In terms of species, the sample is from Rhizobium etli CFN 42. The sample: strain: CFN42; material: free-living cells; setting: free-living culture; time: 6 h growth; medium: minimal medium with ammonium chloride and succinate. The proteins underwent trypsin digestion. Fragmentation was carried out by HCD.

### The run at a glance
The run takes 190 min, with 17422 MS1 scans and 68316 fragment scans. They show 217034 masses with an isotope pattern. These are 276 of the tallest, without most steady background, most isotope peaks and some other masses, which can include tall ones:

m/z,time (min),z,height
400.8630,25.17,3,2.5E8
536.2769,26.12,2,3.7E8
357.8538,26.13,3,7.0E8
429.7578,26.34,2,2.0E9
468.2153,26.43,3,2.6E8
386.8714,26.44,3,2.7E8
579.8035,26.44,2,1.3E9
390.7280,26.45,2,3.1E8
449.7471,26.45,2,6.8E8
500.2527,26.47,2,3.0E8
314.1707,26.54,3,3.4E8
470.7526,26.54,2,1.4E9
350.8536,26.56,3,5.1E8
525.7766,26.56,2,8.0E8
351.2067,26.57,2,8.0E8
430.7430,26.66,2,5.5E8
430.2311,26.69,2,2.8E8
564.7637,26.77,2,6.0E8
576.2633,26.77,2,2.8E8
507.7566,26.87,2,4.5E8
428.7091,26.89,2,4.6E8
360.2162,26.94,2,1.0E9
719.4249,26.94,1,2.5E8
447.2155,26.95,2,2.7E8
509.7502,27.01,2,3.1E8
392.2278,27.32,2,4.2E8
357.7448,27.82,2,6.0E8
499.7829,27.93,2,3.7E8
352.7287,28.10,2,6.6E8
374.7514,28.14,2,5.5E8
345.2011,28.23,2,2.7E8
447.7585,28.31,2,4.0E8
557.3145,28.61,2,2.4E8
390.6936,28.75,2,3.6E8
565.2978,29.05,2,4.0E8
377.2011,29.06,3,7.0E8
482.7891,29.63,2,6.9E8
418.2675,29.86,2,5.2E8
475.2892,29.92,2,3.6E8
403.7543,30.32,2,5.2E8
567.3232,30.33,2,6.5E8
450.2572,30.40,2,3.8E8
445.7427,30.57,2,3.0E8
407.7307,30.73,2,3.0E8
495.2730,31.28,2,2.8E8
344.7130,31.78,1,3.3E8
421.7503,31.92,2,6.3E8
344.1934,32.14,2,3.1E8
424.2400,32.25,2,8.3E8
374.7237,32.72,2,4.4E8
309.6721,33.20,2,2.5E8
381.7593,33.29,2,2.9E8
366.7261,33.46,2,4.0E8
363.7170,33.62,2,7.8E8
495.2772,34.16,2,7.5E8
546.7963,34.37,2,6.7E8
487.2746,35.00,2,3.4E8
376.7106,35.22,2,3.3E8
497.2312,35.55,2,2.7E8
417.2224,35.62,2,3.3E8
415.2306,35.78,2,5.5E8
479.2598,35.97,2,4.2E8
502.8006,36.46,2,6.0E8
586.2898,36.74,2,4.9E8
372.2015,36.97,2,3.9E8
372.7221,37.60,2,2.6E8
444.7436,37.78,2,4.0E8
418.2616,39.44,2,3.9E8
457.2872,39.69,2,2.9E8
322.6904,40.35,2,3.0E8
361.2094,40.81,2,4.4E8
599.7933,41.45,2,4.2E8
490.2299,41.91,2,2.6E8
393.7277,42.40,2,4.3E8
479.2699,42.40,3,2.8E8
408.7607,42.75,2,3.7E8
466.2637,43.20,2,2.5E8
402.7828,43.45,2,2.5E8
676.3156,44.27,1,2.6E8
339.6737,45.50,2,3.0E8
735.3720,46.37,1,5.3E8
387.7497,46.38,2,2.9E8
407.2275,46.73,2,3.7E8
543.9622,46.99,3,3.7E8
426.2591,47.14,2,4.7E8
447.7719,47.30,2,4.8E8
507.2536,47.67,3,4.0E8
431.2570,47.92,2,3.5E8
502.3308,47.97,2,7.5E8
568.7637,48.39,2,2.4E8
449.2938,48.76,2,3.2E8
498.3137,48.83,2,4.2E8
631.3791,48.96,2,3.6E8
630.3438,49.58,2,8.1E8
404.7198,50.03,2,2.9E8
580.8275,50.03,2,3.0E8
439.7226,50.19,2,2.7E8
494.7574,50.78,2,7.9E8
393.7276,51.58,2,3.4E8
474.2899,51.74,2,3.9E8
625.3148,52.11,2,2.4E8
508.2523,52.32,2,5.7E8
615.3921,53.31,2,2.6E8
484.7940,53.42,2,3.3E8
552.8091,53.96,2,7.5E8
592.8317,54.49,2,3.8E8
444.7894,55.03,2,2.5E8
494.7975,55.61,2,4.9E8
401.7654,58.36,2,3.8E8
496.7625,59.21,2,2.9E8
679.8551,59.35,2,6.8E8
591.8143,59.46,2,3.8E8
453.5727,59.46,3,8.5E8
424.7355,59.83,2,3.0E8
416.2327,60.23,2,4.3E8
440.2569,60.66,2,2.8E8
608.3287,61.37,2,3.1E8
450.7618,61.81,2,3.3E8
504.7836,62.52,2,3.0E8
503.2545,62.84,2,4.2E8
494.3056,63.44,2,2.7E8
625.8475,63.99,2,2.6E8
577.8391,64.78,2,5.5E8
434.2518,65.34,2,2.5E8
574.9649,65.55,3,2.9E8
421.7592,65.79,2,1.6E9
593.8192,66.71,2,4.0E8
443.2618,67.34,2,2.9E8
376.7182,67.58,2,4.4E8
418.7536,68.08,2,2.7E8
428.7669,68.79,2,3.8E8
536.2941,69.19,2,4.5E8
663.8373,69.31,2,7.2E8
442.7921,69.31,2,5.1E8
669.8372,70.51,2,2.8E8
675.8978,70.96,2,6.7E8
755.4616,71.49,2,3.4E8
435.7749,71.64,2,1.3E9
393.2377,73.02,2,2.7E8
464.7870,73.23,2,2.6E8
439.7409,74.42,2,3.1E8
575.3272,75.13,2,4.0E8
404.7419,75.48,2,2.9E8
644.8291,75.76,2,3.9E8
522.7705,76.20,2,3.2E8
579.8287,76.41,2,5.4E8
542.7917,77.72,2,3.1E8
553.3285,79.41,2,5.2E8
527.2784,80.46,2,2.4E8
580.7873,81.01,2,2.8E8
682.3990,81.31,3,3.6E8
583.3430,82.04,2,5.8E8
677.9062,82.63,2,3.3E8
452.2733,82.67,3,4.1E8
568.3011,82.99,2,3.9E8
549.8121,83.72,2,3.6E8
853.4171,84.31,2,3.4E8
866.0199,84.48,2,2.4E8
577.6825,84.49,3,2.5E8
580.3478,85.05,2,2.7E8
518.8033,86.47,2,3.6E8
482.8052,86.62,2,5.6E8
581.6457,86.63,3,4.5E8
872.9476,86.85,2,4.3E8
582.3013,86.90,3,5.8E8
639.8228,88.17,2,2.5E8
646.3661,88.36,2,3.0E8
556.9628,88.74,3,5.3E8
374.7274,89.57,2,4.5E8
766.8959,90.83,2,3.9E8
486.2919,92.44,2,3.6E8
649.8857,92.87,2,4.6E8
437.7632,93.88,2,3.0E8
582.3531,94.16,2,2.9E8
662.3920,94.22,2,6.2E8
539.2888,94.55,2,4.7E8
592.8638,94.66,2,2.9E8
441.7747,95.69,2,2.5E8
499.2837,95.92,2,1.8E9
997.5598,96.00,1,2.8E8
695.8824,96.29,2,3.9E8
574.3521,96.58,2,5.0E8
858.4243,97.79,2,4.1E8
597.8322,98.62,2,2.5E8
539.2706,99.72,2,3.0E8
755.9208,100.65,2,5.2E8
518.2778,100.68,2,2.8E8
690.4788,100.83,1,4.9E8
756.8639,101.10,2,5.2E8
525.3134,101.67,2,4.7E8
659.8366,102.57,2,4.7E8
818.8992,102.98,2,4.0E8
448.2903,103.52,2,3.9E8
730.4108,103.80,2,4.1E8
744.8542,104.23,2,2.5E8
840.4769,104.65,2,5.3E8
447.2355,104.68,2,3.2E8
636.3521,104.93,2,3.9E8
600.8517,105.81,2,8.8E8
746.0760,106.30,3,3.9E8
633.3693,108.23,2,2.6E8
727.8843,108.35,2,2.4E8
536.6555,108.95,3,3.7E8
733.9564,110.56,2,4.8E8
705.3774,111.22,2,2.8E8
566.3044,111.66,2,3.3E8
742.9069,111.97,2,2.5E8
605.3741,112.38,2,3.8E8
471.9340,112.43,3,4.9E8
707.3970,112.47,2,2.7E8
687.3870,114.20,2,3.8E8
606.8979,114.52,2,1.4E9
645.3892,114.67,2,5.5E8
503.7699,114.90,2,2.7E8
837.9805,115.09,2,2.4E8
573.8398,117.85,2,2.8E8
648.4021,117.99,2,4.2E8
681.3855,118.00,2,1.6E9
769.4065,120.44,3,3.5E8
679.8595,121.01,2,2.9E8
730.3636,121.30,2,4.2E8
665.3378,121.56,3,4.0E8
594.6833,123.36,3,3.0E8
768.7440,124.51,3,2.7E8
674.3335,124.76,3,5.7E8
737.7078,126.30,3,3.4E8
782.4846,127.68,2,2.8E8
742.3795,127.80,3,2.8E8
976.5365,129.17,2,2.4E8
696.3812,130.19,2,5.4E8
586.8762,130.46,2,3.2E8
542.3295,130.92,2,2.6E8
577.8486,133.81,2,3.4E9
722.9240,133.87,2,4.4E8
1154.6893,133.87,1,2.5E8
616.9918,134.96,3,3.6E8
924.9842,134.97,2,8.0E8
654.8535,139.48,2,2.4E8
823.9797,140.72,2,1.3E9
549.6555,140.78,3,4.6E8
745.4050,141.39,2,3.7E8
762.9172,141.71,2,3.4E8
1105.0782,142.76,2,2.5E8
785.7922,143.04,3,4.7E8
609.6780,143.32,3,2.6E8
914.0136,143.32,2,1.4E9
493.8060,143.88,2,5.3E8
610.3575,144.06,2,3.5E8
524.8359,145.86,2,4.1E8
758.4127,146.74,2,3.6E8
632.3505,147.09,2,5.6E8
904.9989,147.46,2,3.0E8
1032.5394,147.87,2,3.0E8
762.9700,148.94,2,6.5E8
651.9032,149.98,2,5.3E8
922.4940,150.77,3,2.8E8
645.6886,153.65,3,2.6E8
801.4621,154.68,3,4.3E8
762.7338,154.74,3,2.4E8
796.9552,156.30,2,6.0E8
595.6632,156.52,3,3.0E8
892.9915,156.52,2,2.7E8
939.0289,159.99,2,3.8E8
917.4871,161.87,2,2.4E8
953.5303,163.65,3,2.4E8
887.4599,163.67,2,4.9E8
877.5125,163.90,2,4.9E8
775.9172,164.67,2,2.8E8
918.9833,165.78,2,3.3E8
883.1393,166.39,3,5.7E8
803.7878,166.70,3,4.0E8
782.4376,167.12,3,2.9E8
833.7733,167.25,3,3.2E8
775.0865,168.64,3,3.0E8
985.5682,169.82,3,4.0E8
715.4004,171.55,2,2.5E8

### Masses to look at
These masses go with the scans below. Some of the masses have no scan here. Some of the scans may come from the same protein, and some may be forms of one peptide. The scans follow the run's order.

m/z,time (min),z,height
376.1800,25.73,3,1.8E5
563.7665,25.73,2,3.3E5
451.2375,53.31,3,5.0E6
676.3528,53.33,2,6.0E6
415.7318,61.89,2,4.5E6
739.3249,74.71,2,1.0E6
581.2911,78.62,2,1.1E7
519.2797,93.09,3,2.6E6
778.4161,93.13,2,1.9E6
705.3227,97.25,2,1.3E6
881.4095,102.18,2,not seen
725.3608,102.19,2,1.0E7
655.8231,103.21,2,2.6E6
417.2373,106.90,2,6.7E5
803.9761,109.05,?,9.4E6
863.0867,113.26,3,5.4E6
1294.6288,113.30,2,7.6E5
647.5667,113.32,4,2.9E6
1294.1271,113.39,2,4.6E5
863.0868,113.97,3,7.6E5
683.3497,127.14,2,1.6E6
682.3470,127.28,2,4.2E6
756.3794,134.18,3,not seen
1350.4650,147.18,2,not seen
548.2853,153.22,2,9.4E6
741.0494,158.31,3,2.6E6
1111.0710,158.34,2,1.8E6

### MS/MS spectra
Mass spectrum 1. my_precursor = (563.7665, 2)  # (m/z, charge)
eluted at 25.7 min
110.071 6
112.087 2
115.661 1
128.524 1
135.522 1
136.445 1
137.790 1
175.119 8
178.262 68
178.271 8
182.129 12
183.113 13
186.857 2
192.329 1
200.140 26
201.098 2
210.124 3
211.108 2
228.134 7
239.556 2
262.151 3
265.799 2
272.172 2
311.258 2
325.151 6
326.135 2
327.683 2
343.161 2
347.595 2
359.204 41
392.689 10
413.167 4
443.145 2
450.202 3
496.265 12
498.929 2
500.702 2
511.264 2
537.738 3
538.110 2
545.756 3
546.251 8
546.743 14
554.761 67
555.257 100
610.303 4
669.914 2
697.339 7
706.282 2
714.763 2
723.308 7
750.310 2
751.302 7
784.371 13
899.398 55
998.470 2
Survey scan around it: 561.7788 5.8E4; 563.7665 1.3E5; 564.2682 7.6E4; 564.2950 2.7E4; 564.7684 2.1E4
Assigned peaks:
175.119: y1
262.151: y2
359.204: y3
496.265: y4
610.303: y5
697.339: y6
784.371: y7
392.689: y7(2+)
899.398: y8
450.202: y8(2+)
998.470: y9
228.134: b2
343.161: b3
210.124: b2-H2O
211.108: b2-NH3
325.151: b3-H2O
326.135: b3-NH3
413.167: b4-NH3
750.310: b7-H2O
751.302: b7-NH3
200.140: a2
554.761: p-H2O(2+)
555.257: p-NH3(2+)
110.071: immonium H
112.087: immonium R-NH3
Candidate: QVDSSNHPSR, probability 0.99
From: Carbamoyl-phosphate-synthetase protein (RHE_CH01519, Q2KA14)

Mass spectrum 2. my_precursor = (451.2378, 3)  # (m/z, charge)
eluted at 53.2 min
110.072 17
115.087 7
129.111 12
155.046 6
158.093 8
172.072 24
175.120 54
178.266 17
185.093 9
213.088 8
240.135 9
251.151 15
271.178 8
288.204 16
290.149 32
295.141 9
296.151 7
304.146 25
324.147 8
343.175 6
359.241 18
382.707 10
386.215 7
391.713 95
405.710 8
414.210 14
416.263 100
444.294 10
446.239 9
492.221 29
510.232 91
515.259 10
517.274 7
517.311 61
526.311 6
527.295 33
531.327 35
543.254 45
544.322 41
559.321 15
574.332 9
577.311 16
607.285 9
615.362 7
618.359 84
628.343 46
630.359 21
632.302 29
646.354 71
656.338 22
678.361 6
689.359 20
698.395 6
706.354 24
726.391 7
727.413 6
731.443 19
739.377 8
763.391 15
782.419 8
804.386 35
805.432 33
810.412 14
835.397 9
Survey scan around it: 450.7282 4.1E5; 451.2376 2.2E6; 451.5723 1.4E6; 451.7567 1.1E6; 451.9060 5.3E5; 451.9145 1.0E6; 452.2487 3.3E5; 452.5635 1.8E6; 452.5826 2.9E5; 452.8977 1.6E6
Assigned peaks:
175.120: y1
288.204: y2
359.241: y3
416.263: y4
517.311: y5
646.354: y6
251.151: b2
510.232: b5
607.285: b6
304.146: b6(2+)
706.354: b7
835.397: b8
158.093: y1-NH3
271.178: y2-NH3
628.343: y6-H2O
727.413: y7-H2O
492.221: b5-H2O
295.141: b6-H2O(2+)
678.361: a7
185.093: int(SP)
110.072: immonium H
Candidate: LHGDSPVETGALR, probability 0.99
From: Carbamoyl-phosphate-synthetase protein (RHE_CH01519, Q2KA14)

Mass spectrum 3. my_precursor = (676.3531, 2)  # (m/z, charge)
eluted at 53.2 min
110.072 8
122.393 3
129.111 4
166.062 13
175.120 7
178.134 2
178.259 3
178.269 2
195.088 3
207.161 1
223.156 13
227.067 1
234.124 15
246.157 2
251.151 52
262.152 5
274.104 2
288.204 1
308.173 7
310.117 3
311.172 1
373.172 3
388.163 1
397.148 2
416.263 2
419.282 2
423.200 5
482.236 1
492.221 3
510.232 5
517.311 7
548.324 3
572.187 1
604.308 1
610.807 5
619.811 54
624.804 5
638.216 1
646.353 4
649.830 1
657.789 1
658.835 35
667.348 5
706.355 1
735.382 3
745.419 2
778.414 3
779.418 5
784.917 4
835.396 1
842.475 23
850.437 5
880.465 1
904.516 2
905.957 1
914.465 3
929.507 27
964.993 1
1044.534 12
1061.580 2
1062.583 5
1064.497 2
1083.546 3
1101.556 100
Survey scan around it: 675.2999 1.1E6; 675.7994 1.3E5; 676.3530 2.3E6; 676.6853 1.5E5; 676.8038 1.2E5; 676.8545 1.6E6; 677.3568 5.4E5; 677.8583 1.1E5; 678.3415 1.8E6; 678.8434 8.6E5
Same neutral mass as scan 2, in a different charge state and at about the same time. Recurring here: that scan's b5, b7, b8, y1, y2, y4, y5 and y6.
Assigned peaks:
175.120: y1
288.204: y2
416.263: y4
517.311: y5
646.353: y6
745.419: y7
842.475: y8
929.507: y9
1044.534: y10
1101.556: y11
619.811: y12(2+)
251.151: b2
308.173: b3
423.200: b4
510.232: b5
706.355: b7
835.396: b8
1064.497: b11
1083.546: y11-H2O
610.807: y12-H2O(2+)
492.221: b5-H2O
223.156: a2
482.236: a5
667.348: p-H2O(2+)
195.088: int(HG)
310.117: int(HGD)
397.148: int(HGDS)
110.072: immonium H
Candidate: LHGDSPVETGALR, probability 0.99
From: Carbamoyl-phosphate-synthetase protein (RHE_CH01519, Q2KA14)

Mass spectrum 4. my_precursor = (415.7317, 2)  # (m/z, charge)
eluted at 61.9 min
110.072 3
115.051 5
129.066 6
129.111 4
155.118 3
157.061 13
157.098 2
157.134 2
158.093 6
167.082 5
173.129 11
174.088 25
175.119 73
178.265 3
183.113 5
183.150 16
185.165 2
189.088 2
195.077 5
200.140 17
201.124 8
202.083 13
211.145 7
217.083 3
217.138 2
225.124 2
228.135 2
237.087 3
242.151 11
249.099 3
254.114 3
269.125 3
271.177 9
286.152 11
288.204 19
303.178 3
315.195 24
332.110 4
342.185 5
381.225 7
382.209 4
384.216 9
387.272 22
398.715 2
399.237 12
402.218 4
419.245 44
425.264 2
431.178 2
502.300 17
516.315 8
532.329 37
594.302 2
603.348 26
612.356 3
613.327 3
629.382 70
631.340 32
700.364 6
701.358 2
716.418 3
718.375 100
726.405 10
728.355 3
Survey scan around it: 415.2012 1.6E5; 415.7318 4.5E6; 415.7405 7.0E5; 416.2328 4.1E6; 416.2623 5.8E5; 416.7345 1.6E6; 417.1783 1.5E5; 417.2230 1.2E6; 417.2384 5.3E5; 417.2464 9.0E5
Assigned peaks:
175.119: y1
288.204: y2
419.245: y3
532.329: y4
629.382: y5
315.195: y5(2+)
716.418: y6
202.083: b2
158.093: y1-NH3
271.177: y2-NH3
402.218: y3-NH3
612.356: y5-NH3
174.088: a2
183.150: int(PI-CO)
211.145: int(PI)
342.185: int(PIM)
Candidate: NSPIMIR, probability 0.99
From: Hypothetical conserved protein (RHE_CH03829, Q2K3K9)

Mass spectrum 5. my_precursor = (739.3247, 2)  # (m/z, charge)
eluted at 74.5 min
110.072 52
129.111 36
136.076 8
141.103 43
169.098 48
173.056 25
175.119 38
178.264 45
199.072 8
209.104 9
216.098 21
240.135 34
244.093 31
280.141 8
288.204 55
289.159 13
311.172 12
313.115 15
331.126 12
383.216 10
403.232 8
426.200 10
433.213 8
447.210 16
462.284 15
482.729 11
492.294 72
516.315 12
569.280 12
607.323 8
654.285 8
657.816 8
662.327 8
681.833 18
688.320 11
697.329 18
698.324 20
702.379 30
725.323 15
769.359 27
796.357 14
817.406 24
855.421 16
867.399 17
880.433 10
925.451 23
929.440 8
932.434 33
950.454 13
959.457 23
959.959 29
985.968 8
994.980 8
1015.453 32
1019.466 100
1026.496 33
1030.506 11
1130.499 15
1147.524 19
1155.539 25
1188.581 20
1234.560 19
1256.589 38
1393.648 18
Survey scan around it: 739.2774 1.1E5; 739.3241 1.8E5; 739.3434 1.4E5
Assigned peaks:
175.119: y1
288.204: y2
403.232: y3
516.315: y4
702.379: y6
817.406: y7
932.434: y8
1019.466: y9
1147.524: y10
1234.560: y11
173.056: b2
244.093: b3
331.126: b4
1130.499: y10-NH3
313.115: b4-H2O
216.098: a3
Candidate: DGASQSDDGELDIR, probability 0.99
From: Probable stress-induced OsmC-like protein (RHE_CH02411, Q2K7J7)

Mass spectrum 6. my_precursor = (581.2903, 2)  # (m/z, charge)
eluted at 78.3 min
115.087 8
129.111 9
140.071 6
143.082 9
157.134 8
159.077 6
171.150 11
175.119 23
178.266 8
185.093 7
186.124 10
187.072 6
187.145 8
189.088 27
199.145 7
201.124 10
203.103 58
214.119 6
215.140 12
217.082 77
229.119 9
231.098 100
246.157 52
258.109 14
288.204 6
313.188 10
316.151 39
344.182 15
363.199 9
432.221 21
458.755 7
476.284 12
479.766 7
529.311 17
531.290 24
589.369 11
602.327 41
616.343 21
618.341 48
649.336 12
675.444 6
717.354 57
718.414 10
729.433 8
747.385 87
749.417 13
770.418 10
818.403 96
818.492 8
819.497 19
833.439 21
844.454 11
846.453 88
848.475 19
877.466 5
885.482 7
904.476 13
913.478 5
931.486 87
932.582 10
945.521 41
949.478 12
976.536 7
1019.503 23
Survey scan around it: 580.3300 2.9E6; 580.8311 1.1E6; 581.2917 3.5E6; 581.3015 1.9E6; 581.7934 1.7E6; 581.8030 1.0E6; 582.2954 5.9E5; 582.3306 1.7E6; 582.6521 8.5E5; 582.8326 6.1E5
Assigned peaks:
175.119: y1
246.157: y2
432.221: y4
531.290: y5
602.327: y6
717.354: y7
818.403: y8
931.486: y9
231.098: b2
344.182: b3
913.478: y9-H2O
203.103: a2
258.109: int(ADA)
Candidate: TELTDAVADAR, probability 0.99
From: Carbamoyl-phosphate-synthetase protein (RHE_CH01519, Q2KA14)

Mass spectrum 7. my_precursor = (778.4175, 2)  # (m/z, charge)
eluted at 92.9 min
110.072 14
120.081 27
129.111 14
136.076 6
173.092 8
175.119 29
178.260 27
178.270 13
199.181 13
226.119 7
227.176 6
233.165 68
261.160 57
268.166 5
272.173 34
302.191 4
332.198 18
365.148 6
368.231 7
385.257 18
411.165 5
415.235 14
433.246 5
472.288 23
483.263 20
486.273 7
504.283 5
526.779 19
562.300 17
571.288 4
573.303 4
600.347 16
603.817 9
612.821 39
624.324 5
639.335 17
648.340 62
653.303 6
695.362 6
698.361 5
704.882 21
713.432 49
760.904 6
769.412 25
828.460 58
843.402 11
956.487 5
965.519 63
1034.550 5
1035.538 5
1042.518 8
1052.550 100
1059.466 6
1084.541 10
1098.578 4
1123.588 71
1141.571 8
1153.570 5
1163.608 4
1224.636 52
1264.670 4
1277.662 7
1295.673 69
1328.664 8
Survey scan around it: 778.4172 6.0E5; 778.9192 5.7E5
Assigned peaks:
175.119: y1
385.257: y3
472.288: y4
600.347: y5
713.432: y6
828.460: y7
965.519: y8
483.263: y8(2+)
1052.550: y9
526.779: y9(2+)
1123.588: y10
562.300: y10(2+)
1224.636: y11
612.821: y11(2+)
1295.673: y12
648.340: y12(2+)
704.882: y13(2+)
261.160: b2
332.198: b3
433.246: b4
504.283: b5
843.402: b8
956.487: b9
1084.541: b10
368.231: y3-NH3
1034.550: y9-H2O
603.817: y11-H2O(2+)
1277.662: y12-H2O
639.335: y12-H2O(2+)
415.235: b4-H2O
486.273: b5-H2O
573.303: b6-H2O
1153.570: b11-H2O
233.165: a2
769.412: p-H2O(2+)
173.092: int(AT)
411.165: int(ASHD)
110.072: immonium H
120.081: immonium F
Candidate: FLATASHDLQSPLR, probability 0.99
From: histidine kinase (RHE_CH00630, Q2KCJ0)

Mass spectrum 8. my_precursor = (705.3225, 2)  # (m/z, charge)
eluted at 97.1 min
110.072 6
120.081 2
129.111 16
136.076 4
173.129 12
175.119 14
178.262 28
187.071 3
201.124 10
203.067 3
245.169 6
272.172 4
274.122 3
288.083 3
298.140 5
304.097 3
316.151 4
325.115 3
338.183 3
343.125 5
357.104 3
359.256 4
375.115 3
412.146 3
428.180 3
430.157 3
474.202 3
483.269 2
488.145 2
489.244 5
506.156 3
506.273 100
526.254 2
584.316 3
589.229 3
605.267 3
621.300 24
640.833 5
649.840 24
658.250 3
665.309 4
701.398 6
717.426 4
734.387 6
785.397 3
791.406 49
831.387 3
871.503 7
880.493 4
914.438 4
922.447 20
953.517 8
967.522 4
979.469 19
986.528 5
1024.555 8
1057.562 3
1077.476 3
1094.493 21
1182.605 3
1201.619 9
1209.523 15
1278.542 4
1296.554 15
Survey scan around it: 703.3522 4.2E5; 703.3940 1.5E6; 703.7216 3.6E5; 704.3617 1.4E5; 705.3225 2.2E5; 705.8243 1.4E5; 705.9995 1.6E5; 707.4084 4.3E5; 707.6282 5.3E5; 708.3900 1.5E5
Assigned peaks:
175.119: y1
338.183: y2
506.273: y4
621.300: y5
734.387: y6
791.406: y7
922.447: y8
979.469: y9
1094.493: y10
1209.523: y11
605.267: y11(2+)
1296.554: y12
201.124: b2
316.151: b3
489.244: y4-NH3
1077.476: y10-NH3
1278.542: y12-H2O
298.140: b3-H2O
658.250: b7-H2O
173.129: a2
203.067: int(SD)
288.083: int(DN(deam)G)
304.097: int(N(deam)GM)
375.115: int(SDN(deam)G)
136.076: immonium Y
Candidate: ISDN(deam)GMGIDPAYR, probability 0.99
From: histidine kinase (RHE_CH00630, Q2KCJ0)

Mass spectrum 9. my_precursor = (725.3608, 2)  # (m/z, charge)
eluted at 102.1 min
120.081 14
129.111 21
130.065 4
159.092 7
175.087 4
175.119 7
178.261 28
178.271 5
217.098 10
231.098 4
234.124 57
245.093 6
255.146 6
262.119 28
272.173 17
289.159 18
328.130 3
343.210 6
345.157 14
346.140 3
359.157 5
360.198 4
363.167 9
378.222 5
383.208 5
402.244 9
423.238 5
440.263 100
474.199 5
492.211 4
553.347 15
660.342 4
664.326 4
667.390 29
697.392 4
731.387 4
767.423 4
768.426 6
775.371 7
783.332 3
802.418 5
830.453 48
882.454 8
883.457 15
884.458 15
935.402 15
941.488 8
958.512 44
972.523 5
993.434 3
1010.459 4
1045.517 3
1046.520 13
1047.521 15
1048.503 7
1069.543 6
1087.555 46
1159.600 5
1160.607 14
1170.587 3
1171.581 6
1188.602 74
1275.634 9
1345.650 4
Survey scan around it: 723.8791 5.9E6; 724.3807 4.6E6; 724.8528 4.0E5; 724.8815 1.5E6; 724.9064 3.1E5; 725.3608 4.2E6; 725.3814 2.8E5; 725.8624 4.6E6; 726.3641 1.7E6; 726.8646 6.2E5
Assigned peaks:
175.119: y1
272.173: y2
343.210: y3
440.263: y4
553.347: y5
667.390: y6
830.453: y7
958.512: y8
1087.555: y9
1188.602: y10
262.119: b2
363.167: b3
492.211: b4
783.332: b6
1010.459: b8
255.146: y2-NH3
423.238: y4-NH3
941.488: y8-NH3
1069.543: y9-H2O
1170.587: y10-H2O
1171.581: y10-NH3
245.093: b2-NH3
345.157: b3-H2O
346.140: b3-NH3
474.199: b4-H2O
993.434: b8-NH3
234.124: a2
231.098: int(TE)
359.157: int(TEQ)
120.081: immonium F
Candidate: NFTEQYNIPAPR, probability 0.99
From: Carbamoyl-phosphate-synthetase protein (RHE_CH01519, Q2KA14)

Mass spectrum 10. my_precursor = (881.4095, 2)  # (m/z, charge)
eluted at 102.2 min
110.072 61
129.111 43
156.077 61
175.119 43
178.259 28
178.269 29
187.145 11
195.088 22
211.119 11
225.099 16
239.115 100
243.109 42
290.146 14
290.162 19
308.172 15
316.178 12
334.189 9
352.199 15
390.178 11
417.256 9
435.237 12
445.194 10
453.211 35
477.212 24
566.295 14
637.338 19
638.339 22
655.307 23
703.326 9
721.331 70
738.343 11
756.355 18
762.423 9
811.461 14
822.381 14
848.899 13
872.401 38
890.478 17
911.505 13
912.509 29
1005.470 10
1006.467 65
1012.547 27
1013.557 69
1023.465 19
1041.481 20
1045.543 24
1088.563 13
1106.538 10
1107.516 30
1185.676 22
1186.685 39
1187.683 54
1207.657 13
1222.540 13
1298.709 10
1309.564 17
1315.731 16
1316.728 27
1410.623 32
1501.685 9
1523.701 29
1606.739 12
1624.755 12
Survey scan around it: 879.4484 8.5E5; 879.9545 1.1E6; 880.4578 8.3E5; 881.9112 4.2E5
Assigned peaks:
156.077: y1
243.109: y2
390.178: y3
477.212: y4
721.331: y6
822.381: y7
1006.467: y9
1107.516: y10
1222.540: y11
1309.564: y12
1410.623: y13
1523.701: y14
1624.755: y15
239.115: b2
352.199: b3
655.307: b6
756.355: b7
1041.481: b10
1606.739: b15
225.099: y2-H2O
703.326: y6-H2O
334.189: b3-H2O
435.237: b4-H2O
738.343: b7-H2O
211.119: a2
872.401: p-H2O(2+)
110.072: immonium H
Candidate: HTITSDTPSTPFSFSH, probability 0.99
From: Carbamoyl-phosphate-synthetase protein (RHE_CH01519, Q2KA14)

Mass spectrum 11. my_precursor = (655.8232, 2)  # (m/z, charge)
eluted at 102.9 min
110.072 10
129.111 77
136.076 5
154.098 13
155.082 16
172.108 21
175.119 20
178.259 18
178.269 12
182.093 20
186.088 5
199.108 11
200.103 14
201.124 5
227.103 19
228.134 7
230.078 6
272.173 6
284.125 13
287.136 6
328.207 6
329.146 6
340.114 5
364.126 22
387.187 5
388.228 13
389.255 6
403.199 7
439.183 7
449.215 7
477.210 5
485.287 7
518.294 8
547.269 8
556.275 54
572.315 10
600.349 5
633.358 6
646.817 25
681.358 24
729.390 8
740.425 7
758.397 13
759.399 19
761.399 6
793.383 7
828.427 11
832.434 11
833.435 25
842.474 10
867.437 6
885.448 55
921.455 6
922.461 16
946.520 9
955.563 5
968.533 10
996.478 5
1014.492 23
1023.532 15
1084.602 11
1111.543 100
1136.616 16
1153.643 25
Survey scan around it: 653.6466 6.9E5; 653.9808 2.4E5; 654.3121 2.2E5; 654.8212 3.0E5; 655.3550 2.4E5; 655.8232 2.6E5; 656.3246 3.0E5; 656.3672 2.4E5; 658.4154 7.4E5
Assigned peaks:
175.119: y1
389.255: y3
518.294: y4
681.358: y5
828.427: y6
885.448: y7
1014.492: y8
1111.543: y9
556.275: y9(2+)
200.103: b2
867.437: y7-H2O
996.478: y8-H2O
547.269: y9-H2O(2+)
182.093: b2-H2O
172.108: a2
646.817: p-H2O(2+)
199.108: int(PE-CO)
227.103: int(PE)
284.125: int(PEG)
136.076: immonium Y
Candidate: QAPEGFYELTR, probability 0.99
From: Hypothetical conserved protein (RHE_CH03829, Q2K3K9)

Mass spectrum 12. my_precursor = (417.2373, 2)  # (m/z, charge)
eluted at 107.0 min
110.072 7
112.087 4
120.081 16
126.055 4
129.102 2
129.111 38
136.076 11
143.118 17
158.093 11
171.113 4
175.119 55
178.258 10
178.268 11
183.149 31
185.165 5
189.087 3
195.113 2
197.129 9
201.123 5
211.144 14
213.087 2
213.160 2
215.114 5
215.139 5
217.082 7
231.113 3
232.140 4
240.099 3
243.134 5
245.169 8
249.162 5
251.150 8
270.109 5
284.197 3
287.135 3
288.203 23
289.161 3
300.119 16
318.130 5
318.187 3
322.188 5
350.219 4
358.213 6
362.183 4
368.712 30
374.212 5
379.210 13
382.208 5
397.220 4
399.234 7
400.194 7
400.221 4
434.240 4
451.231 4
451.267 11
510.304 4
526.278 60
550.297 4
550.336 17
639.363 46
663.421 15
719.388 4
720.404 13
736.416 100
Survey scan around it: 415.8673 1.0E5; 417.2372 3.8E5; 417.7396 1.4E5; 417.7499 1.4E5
Assigned peaks:
175.119: y1
232.140: y2
379.210: y3
526.278: y4
639.363: y5
736.416: y6
368.712: y6(2+)
195.113: b2
158.093: y1-NH3
215.114: y2-NH3
362.183: y3-NH3
719.388: y6-NH3
183.149: int(PL-CO)
211.144: int(PL)
358.213: int(PLF)
112.087: immonium R-NH3
120.081: immonium F
Candidate: PPLFFGR, probability 0.99
From: Carbamoyl-phosphate-synthetase protein (RHE_CH01519, Q2KA14)

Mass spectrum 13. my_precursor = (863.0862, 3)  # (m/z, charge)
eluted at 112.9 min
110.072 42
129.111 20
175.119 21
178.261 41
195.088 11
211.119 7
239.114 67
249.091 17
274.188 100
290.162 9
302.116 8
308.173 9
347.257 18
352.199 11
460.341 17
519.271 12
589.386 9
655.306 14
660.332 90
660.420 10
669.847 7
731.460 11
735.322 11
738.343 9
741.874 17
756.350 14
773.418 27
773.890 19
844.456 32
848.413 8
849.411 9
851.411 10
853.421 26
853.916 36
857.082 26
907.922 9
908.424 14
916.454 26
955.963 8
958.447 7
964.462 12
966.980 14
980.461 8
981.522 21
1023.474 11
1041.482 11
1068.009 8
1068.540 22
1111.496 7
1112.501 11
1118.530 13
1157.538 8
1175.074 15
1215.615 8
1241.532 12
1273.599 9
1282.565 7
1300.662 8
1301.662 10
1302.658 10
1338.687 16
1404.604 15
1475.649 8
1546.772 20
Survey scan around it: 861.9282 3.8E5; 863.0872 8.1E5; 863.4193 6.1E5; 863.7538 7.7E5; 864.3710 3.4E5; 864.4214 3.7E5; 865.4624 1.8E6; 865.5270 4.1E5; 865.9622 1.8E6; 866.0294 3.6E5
Relative to scan 10, the neutral mass is about 825.43 Da heavier. Recurring here: that scan's b2, b3, b6, b7 and b10. Shifted by that mass: scan 10's y1 to 981.522 (y9 here), y2 to 1068.540 (y10 here), y3 to 1215.615 (y11 here), y4 to 1302.658 (y12 here), y6 to 1546.772 (y14 here).
Assigned peaks:
175.119: y1
274.188: y2
660.332: y6
773.418: y7
844.456: y8
981.522: y9
1068.540: y10
1215.615: y11
1302.658: y12
1546.772: y14
773.890: y14(2+)
916.454: y17(2+)
966.980: y18(2+)
1068.009: y20(2+)
1118.530: y21(2+)
1175.074: y22(2+)
239.114: b2
352.199: b3
655.306: b6
756.350: b7
1041.482: b10
907.922: b17(2+)
964.462: b18(2+)
1157.538: b22(2+)
738.343: b7-H2O
1023.474: b10-H2O
211.119: a2
857.082: p-H2O(3+)
110.072: immonium H
908.424: b17(2+) iso1
Candidate: HTITSDTPSTPFSFSHAIPSSDVR, probability 0.99
From: Carbamoyl-phosphate-synthetase protein (RHE_CH01519, Q2KA14)

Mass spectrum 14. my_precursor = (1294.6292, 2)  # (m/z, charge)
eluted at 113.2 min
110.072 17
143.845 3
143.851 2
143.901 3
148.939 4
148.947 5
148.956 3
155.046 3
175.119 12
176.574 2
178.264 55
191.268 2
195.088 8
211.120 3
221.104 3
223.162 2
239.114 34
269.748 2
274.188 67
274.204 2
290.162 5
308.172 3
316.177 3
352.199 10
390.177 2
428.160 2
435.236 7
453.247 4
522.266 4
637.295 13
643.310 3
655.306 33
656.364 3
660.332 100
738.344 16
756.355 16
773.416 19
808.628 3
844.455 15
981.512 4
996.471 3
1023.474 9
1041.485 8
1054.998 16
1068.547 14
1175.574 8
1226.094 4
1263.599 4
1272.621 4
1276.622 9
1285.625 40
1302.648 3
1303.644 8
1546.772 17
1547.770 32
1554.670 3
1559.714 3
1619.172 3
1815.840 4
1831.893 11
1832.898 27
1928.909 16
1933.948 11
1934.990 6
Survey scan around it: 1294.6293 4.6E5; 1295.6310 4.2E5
Assigned peaks:
175.119: y1
274.188: y2
660.332: y6
773.416: y7
844.455: y8
981.512: y9
1068.547: y10
1302.648: y12
1546.772: y14
1831.893: y17
239.114: b2
352.199: b3
453.247: b4
655.306: b6
756.355: b7
1041.485: b10
643.310: b12(2+)
221.104: b2-H2O
435.236: b4-H2O
522.266: b5-H2O
637.295: b6-H2O
738.344: b7-H2O
1023.474: b10-H2O
211.120: a2
110.072: immonium H
1303.644: y12 iso1
1547.770: y14 iso1
1832.898: y17 iso1
Candidate: HTITSDTPSTPFSFSHAIPSSDVR picked at isotope +1, probability 0.99
From: Carbamoyl-phosphate-synthetase protein (RHE_CH01519, Q2KA14)

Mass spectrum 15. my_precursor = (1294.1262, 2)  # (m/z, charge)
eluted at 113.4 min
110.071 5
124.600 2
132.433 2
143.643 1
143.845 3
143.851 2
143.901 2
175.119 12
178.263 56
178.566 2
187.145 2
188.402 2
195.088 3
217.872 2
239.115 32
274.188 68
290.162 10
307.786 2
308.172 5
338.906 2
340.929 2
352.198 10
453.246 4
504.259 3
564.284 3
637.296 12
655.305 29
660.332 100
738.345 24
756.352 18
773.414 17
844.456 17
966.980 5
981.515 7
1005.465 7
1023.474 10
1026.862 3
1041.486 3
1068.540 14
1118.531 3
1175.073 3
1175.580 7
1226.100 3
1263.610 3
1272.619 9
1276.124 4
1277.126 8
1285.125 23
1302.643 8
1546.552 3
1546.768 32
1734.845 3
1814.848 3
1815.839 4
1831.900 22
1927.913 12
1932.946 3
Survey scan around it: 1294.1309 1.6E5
The same neutral mass as scan 13, at another charge. The peaks in common include scan 13's y8, y9, y10, y12, y14, y18(2+), y21(2+) and y22(2+).
Assigned peaks:
175.119: y1
274.188: y2
660.332: y6
773.414: y7
844.456: y8
981.515: y9
1068.540: y10
1302.643: y12
1546.768: y14
1734.845: y16
1831.900: y17
1932.946: y18
966.980: y18(2+)
1118.531: y21(2+)
1175.073: y22(2+)
239.115: b2
352.198: b3
453.246: b4
655.305: b6
756.352: b7
1041.486: b10
1814.848: b17
1927.913: b18
637.296: b6-H2O
738.345: b7-H2O
1023.474: b10-H2O
1285.125: p-H2O(2+)
110.071: immonium H
1175.580: y22(2+) iso1
1815.839: b17 iso1
Candidate: HTITSDTPSTPFSFSHAIPSSDVR, probability 0.99
From: Carbamoyl-phosphate-synthetase protein (RHE_CH01519, Q2KA14)

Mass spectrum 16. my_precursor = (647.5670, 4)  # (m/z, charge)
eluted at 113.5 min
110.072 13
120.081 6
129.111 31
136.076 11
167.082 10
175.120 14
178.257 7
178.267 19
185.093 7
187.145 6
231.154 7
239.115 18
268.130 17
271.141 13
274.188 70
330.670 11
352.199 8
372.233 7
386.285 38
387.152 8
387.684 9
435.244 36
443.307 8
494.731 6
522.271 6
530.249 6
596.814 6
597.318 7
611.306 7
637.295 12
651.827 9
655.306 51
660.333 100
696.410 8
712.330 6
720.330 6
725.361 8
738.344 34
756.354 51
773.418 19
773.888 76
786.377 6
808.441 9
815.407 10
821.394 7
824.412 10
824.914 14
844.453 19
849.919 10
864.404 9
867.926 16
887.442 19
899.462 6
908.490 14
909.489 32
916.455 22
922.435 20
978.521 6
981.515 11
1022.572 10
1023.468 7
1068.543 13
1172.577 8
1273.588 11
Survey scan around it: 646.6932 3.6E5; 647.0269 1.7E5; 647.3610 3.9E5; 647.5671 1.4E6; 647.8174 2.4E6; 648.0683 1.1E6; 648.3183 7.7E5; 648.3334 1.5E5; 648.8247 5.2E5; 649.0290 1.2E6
The same neutral mass as scan 15, at another charge and at about the same time. Recurring here: that scan's b7, y1, y2, y6, y7, y8, y9 and y10.
Assigned peaks:
175.120: y1
274.188: y2
660.333: y6
330.670: y6(2+)
773.418: y7
844.453: y8
981.515: y9
1068.543: y10
651.827: y12(2+)
725.361: y13(2+)
773.888: y14(2+)
824.412: y15(2+)
867.926: y16(2+)
916.455: y17(2+)
611.306: y17(3+)
239.115: b2
352.199: b3
655.306: b6
756.354: b7
815.407: y15-H2O(2+)
522.271: b5-H2O
637.295: b6-H2O
738.344: b7-H2O
922.435: b9-H2O
1023.468: b10-H2O
167.082: int(PS-H2O)
185.093: int(PS)
387.152: int(PSSD)
110.072: immonium H
120.081: immonium F
824.914: y15(2+) iso1
Candidate: HTITSDTPSTPFSFSHAIPSSDVR, probability 0.99
From: Carbamoyl-phosphate-synthetase protein (RHE_CH01519, Q2KA14)

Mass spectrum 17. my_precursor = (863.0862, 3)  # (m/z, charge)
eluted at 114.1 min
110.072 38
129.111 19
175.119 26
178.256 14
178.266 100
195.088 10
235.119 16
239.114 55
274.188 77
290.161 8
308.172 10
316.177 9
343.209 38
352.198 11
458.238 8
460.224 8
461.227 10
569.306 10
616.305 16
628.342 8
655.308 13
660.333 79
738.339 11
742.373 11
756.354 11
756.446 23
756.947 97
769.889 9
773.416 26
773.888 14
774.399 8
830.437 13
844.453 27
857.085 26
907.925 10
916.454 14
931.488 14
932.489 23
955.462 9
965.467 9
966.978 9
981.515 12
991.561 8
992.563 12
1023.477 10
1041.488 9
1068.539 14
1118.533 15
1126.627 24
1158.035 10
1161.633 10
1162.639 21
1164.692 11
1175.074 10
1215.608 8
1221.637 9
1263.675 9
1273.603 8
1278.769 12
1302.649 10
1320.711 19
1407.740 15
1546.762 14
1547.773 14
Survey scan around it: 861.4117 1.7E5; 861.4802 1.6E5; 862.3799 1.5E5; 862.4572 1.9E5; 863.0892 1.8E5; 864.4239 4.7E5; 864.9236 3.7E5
Same precursor as scan 13. The peaks in common include that scan's y11, y12, y14, y14(2+), y17(2+), y18(2+), y21(2+) and y22(2+).
Assigned peaks:
175.119: y1
274.188: y2
660.333: y6
773.416: y7
844.453: y8
981.515: y9
1068.539: y10
1215.608: y11
1302.649: y12
1546.762: y14
773.888: y14(2+)
916.454: y17(2+)
966.978: y18(2+)
1118.533: y21(2+)
1175.074: y22(2+)
239.114: b2
352.198: b3
655.308: b6
756.354: b7
1041.488: b10
907.925: b17(2+)
458.238: y4-H2O
738.339: b7-H2O
1023.477: b10-H2O
955.462: b18-H2O(2+)
857.085: p-H2O(3+)
110.072: immonium H
1547.773: y14 iso1
Candidate: HTITSDTPSTPFSFSHAIPSSDVR, probability 0.99
From: Carbamoyl-phosphate-synthetase protein (RHE_CH01519, Q2KA14)

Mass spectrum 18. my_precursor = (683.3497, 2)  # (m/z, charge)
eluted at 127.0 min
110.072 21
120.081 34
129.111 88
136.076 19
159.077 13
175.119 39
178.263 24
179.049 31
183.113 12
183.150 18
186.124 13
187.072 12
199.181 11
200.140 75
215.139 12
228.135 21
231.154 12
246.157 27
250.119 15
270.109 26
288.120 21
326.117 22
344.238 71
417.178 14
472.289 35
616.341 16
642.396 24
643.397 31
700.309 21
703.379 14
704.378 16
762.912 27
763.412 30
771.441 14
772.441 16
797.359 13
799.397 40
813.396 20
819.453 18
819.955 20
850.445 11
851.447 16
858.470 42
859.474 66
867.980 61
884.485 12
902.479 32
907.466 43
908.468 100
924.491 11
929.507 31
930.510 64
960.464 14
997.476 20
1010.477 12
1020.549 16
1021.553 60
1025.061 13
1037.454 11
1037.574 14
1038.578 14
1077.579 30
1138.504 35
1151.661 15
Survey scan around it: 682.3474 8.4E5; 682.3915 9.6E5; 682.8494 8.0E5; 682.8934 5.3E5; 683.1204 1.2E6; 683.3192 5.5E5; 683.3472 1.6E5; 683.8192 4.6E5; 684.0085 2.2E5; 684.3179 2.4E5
Assigned peaks:
175.119: y1
472.289: y4
642.396: y6
771.441: y7
858.470: y8
929.507: y9
187.072: b2
288.120: b3
270.109: b3-H2O
417.178: b4-H2O
159.077: a2
120.081: immonium F
643.397: y6 iso1
772.441: y7 iso1
859.474: y8 iso1
930.510: y9 iso1
Candidate: DATFASEGLPSIR picked at isotope +2, probability 0.99
From: histidine kinase (RHE_CH00630, Q2KCJ0)

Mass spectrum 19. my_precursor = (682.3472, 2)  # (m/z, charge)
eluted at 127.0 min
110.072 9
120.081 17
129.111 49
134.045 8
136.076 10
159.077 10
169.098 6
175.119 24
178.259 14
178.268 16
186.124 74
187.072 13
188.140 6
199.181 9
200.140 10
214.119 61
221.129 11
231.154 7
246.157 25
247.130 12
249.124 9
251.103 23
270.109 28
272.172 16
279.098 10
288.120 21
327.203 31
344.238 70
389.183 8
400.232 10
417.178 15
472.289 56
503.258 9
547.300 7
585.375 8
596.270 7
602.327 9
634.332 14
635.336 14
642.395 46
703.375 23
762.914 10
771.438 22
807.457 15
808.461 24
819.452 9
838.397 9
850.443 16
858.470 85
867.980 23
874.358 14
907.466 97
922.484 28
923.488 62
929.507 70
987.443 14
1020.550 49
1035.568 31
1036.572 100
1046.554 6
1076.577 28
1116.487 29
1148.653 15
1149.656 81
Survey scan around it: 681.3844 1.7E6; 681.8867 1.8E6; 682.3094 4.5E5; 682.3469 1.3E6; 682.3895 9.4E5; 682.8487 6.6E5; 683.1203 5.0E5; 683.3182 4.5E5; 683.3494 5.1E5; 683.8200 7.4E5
Assigned peaks:
175.119: y1
472.289: y4
585.375: y5
642.395: y6
771.438: y7
858.470: y8
929.507: y9
1076.577: y10
187.072: b2
288.120: b3
270.109: b3-H2O
417.178: b4-H2O
159.077: a2
120.081: immonium F
Candidate: DATFASEGLPSIR, probability 0.99
From: histidine kinase (RHE_CH00630, Q2KCJ0)

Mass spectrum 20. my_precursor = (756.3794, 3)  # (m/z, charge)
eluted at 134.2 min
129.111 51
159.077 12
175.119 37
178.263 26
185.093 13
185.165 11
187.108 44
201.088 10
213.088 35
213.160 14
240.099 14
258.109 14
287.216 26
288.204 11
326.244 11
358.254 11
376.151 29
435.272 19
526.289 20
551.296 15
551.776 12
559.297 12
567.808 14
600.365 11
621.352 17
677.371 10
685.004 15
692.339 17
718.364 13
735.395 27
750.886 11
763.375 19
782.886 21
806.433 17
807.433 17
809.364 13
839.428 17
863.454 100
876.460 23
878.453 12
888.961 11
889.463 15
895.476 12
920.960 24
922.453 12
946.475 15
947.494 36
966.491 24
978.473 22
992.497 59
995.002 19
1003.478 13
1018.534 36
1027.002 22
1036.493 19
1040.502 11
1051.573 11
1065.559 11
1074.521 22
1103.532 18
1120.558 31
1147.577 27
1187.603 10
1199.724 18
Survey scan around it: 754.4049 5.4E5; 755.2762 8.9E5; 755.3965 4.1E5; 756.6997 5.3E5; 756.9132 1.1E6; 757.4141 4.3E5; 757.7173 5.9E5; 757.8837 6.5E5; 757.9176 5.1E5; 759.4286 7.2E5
Assigned peaks:
175.119: y1
288.204: y2
435.272: y3
621.352: y4
735.395: y5
806.433: y6
863.454: y7
992.497: y8
1120.558: y9
692.339: b7
763.375: b8
876.460: b9
947.494: b10
1018.534: b11
1147.577: b12
718.364: y5-NH3
1103.532: y9-NH3
551.776: y9-H2O(2+)
946.475: y17-NH3(2+)
995.002: y18-NH3(2+)
185.093: int(SP)
201.088: int(AE)
240.099: int(EQ-H2O)
258.109: int(EQ)
807.433: y6 iso1
Candidate: SSSPPHVAIAAEQEGANWFIR, probability 0.99
From: histidine kinase (RHE_CH00630, Q2KCJ0)

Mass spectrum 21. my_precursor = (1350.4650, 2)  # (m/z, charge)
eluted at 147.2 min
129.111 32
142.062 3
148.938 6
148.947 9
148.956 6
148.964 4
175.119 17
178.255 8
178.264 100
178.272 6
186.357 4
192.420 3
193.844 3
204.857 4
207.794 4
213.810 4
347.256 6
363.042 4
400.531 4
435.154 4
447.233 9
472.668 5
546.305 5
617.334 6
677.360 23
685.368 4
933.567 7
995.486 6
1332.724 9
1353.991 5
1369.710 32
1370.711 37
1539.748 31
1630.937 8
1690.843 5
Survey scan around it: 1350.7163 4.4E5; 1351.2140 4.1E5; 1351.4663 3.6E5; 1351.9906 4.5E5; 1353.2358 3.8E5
Assigned peaks: no assignments
Candidate: unassigned

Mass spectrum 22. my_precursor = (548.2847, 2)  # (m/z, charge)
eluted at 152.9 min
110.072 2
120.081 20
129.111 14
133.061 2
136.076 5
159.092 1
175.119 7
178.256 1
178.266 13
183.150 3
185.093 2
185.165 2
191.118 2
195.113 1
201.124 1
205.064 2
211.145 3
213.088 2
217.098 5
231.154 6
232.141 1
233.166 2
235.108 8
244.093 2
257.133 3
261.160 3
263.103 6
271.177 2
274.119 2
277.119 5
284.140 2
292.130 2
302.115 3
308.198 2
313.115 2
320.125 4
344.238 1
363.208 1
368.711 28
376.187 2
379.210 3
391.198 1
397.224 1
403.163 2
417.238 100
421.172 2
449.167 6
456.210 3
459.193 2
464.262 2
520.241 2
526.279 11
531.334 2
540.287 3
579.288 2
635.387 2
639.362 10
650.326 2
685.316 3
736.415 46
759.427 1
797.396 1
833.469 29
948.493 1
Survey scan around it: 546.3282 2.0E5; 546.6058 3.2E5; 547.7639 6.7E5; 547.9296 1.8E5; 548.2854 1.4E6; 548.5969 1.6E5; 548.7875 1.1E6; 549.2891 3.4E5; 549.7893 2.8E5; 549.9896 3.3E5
Relative to scan 12, the neutral mass is about 262.09 Da heavier. Shared peaks include that scan's y1, y2, y3, y4, y5, y6 and y6(2+).
Assigned peaks:
175.119: y1
232.141: y2
379.210: y3
526.279: y4
639.362: y5
736.415: y6
368.711: y6(2+)
833.469: y7
417.238: y7(2+)
948.493: y8
263.103: b2
235.108: a2
183.150: int(PL-CO)
185.093: int(DP-CO)
195.113: int(PP)
211.145: int(PL)
213.088: int(DP)
233.166: int(LF-CO)
261.160: int(LF)
308.198: int(PPL)
120.081: immonium F
Candidate: FDPPLFFGR, probability 0.99
From: Carbamoyl-phosphate-synthetase protein (RHE_CH01519, Q2KA14)

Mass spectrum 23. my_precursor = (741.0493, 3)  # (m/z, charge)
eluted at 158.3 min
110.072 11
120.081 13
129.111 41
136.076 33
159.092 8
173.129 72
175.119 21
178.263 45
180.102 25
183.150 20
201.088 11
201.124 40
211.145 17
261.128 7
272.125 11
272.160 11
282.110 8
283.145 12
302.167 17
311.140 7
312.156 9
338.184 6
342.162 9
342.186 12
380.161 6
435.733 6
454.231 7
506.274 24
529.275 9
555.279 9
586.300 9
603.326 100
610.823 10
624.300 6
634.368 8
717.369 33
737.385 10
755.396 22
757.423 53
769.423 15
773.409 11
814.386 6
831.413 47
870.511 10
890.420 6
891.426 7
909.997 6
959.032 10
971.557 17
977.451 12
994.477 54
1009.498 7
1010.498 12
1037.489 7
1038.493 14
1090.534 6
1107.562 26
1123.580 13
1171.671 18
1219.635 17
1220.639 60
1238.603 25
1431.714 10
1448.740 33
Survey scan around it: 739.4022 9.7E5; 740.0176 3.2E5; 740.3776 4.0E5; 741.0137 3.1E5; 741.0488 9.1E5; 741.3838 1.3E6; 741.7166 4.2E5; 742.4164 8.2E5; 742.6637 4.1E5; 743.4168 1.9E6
Assigned peaks:
175.119: y1
338.184: y2
506.274: y4
603.326: y5
302.167: y5(2+)
717.369: y6
831.413: y7
994.477: y8
1107.562: y9
1238.603: y10
1448.740: y12
201.124: b2
272.160: b3
773.409: b8
586.300: y5-NH3
814.386: y7-NH3
977.451: y8-NH3
1090.534: y9-NH3
1431.714: y12-NH3
454.231: b5-H2O
555.279: b6-H2O
755.396: b8-H2O
173.129: a2
183.150: int(LP-CO)
201.088: int(AE)
211.145: int(LP)
272.125: int(AEA)
342.186: int(PIM)
136.076: immonium Y
Candidate: TVAEATSLPIMLYNNPPAYR, probability 0.99
From: Probable dihydrodipicolinate synthetase protein (RHE_PC00042, Q2K187)
Probable co-eluting peptide: FYSLTIPSDVLAR, charge 2, m/z 741.40; its peaks: b2 311.140, y7 757.423, y8 870.511, y9 971.557, y11 1171.671

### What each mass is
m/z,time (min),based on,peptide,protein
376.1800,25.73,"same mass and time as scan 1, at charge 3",QVDSSNHPSR,Carbamoyl-phosphate-synthetase protein (Q2KA14)
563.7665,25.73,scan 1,QVDSSNHPSR,Carbamoyl-phosphate-synthetase protein (Q2KA14)
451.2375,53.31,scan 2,LHGDSPVETGALR,Carbamoyl-phosphate-synthetase protein (Q2KA14)
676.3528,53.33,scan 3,LHGDSPVETGALR,Carbamoyl-phosphate-synthetase protein (Q2KA14)
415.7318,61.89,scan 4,NSPIMIR,Hypothetical conserved protein (Q2K3K9)
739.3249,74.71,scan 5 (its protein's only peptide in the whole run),DGASQSDDGELDIR,Probable stress-induced OsmC-like protein (Q2K7J7) (rests on one peptide)
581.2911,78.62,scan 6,TELTDAVADAR,Carbamoyl-phosphate-synthetase protein (Q2KA14)
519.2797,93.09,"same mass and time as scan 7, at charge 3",FLATASHDLQSPLR,histidine kinase (Q2KCJ0)
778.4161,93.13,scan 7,FLATASHDLQSPLR,histidine kinase (Q2KCJ0)
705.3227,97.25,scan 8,ISDN(deam)GMGIDPAYR,histidine kinase (Q2KCJ0)
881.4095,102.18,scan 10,HTITSDTPSTPFSFSH,Carbamoyl-phosphate-synthetase protein (Q2KA14)
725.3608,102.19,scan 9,NFTEQYNIPAPR,Carbamoyl-phosphate-synthetase protein (Q2KA14)
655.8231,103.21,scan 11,QAPEGFYELTR,Hypothetical conserved protein (Q2K3K9)
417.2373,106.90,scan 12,PPLFFGR,Carbamoyl-phosphate-synthetase protein (Q2KA14)
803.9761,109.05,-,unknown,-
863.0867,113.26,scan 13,HTITSDTPSTPFSFSHAIPSSDVR,Carbamoyl-phosphate-synthetase protein (Q2KA14)
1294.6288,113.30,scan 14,HTITSDTPSTPFSFSHAIPSSDVR picked at isotope +1,Carbamoyl-phosphate-synthetase protein (Q2KA14)
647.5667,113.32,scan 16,HTITSDTPSTPFSFSHAIPSSDVR,Carbamoyl-phosphate-synthetase protein (Q2KA14)
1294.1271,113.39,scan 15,HTITSDTPSTPFSFSHAIPSSDVR,Carbamoyl-phosphate-synthetase protein (Q2KA14)
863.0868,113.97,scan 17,HTITSDTPSTPFSFSHAIPSSDVR,Carbamoyl-phosphate-synthetase protein (Q2KA14)
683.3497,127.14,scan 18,DATFASEGLPSIR picked at isotope +2,histidine kinase (Q2KCJ0)
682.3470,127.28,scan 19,DATFASEGLPSIR,histidine kinase (Q2KCJ0)
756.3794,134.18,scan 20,SSSPPHVAIAAEQEGANWFIR,histidine kinase (Q2KCJ0)
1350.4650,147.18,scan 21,unknown,-
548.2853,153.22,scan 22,FDPPLFFGR,Carbamoyl-phosphate-synthetase protein (Q2KA14)
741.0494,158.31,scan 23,TVAEATSLPIMLYNNPPAYR,Probable dihydrodipicolinate synthetase protein (Q2K187)
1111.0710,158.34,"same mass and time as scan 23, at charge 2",TVAEATSLPIMLYNNPPAYR,Probable dihydrodipicolinate synthetase protein (Q2K187)

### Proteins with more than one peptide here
- Scans 1, 2, 3, 6, 9, 10, 12, 13, 14, 15, 16, 17 and 22: 8 peptides of Carbamoyl-phosphate-synthetase protein (RHE_CH01519, Q2KA14). These scans cover residues 114-125, 129-141, 164-174, 220-229 and 312-344 of its 397 residues.
- Scans 4 and 11: 2 peptides of Hypothetical conserved protein (RHE_CH03829, Q2K3K9). These scans cover residues 57-63 and 107-117 of its 410 residues.
- Scans 7, 8, 18, 19 and 20: 4 peptides of histidine kinase (RHE_CH00630, Q2KCJ0). These scans cover residues 24-37, 115-127 and 149-182 of its 240 residues.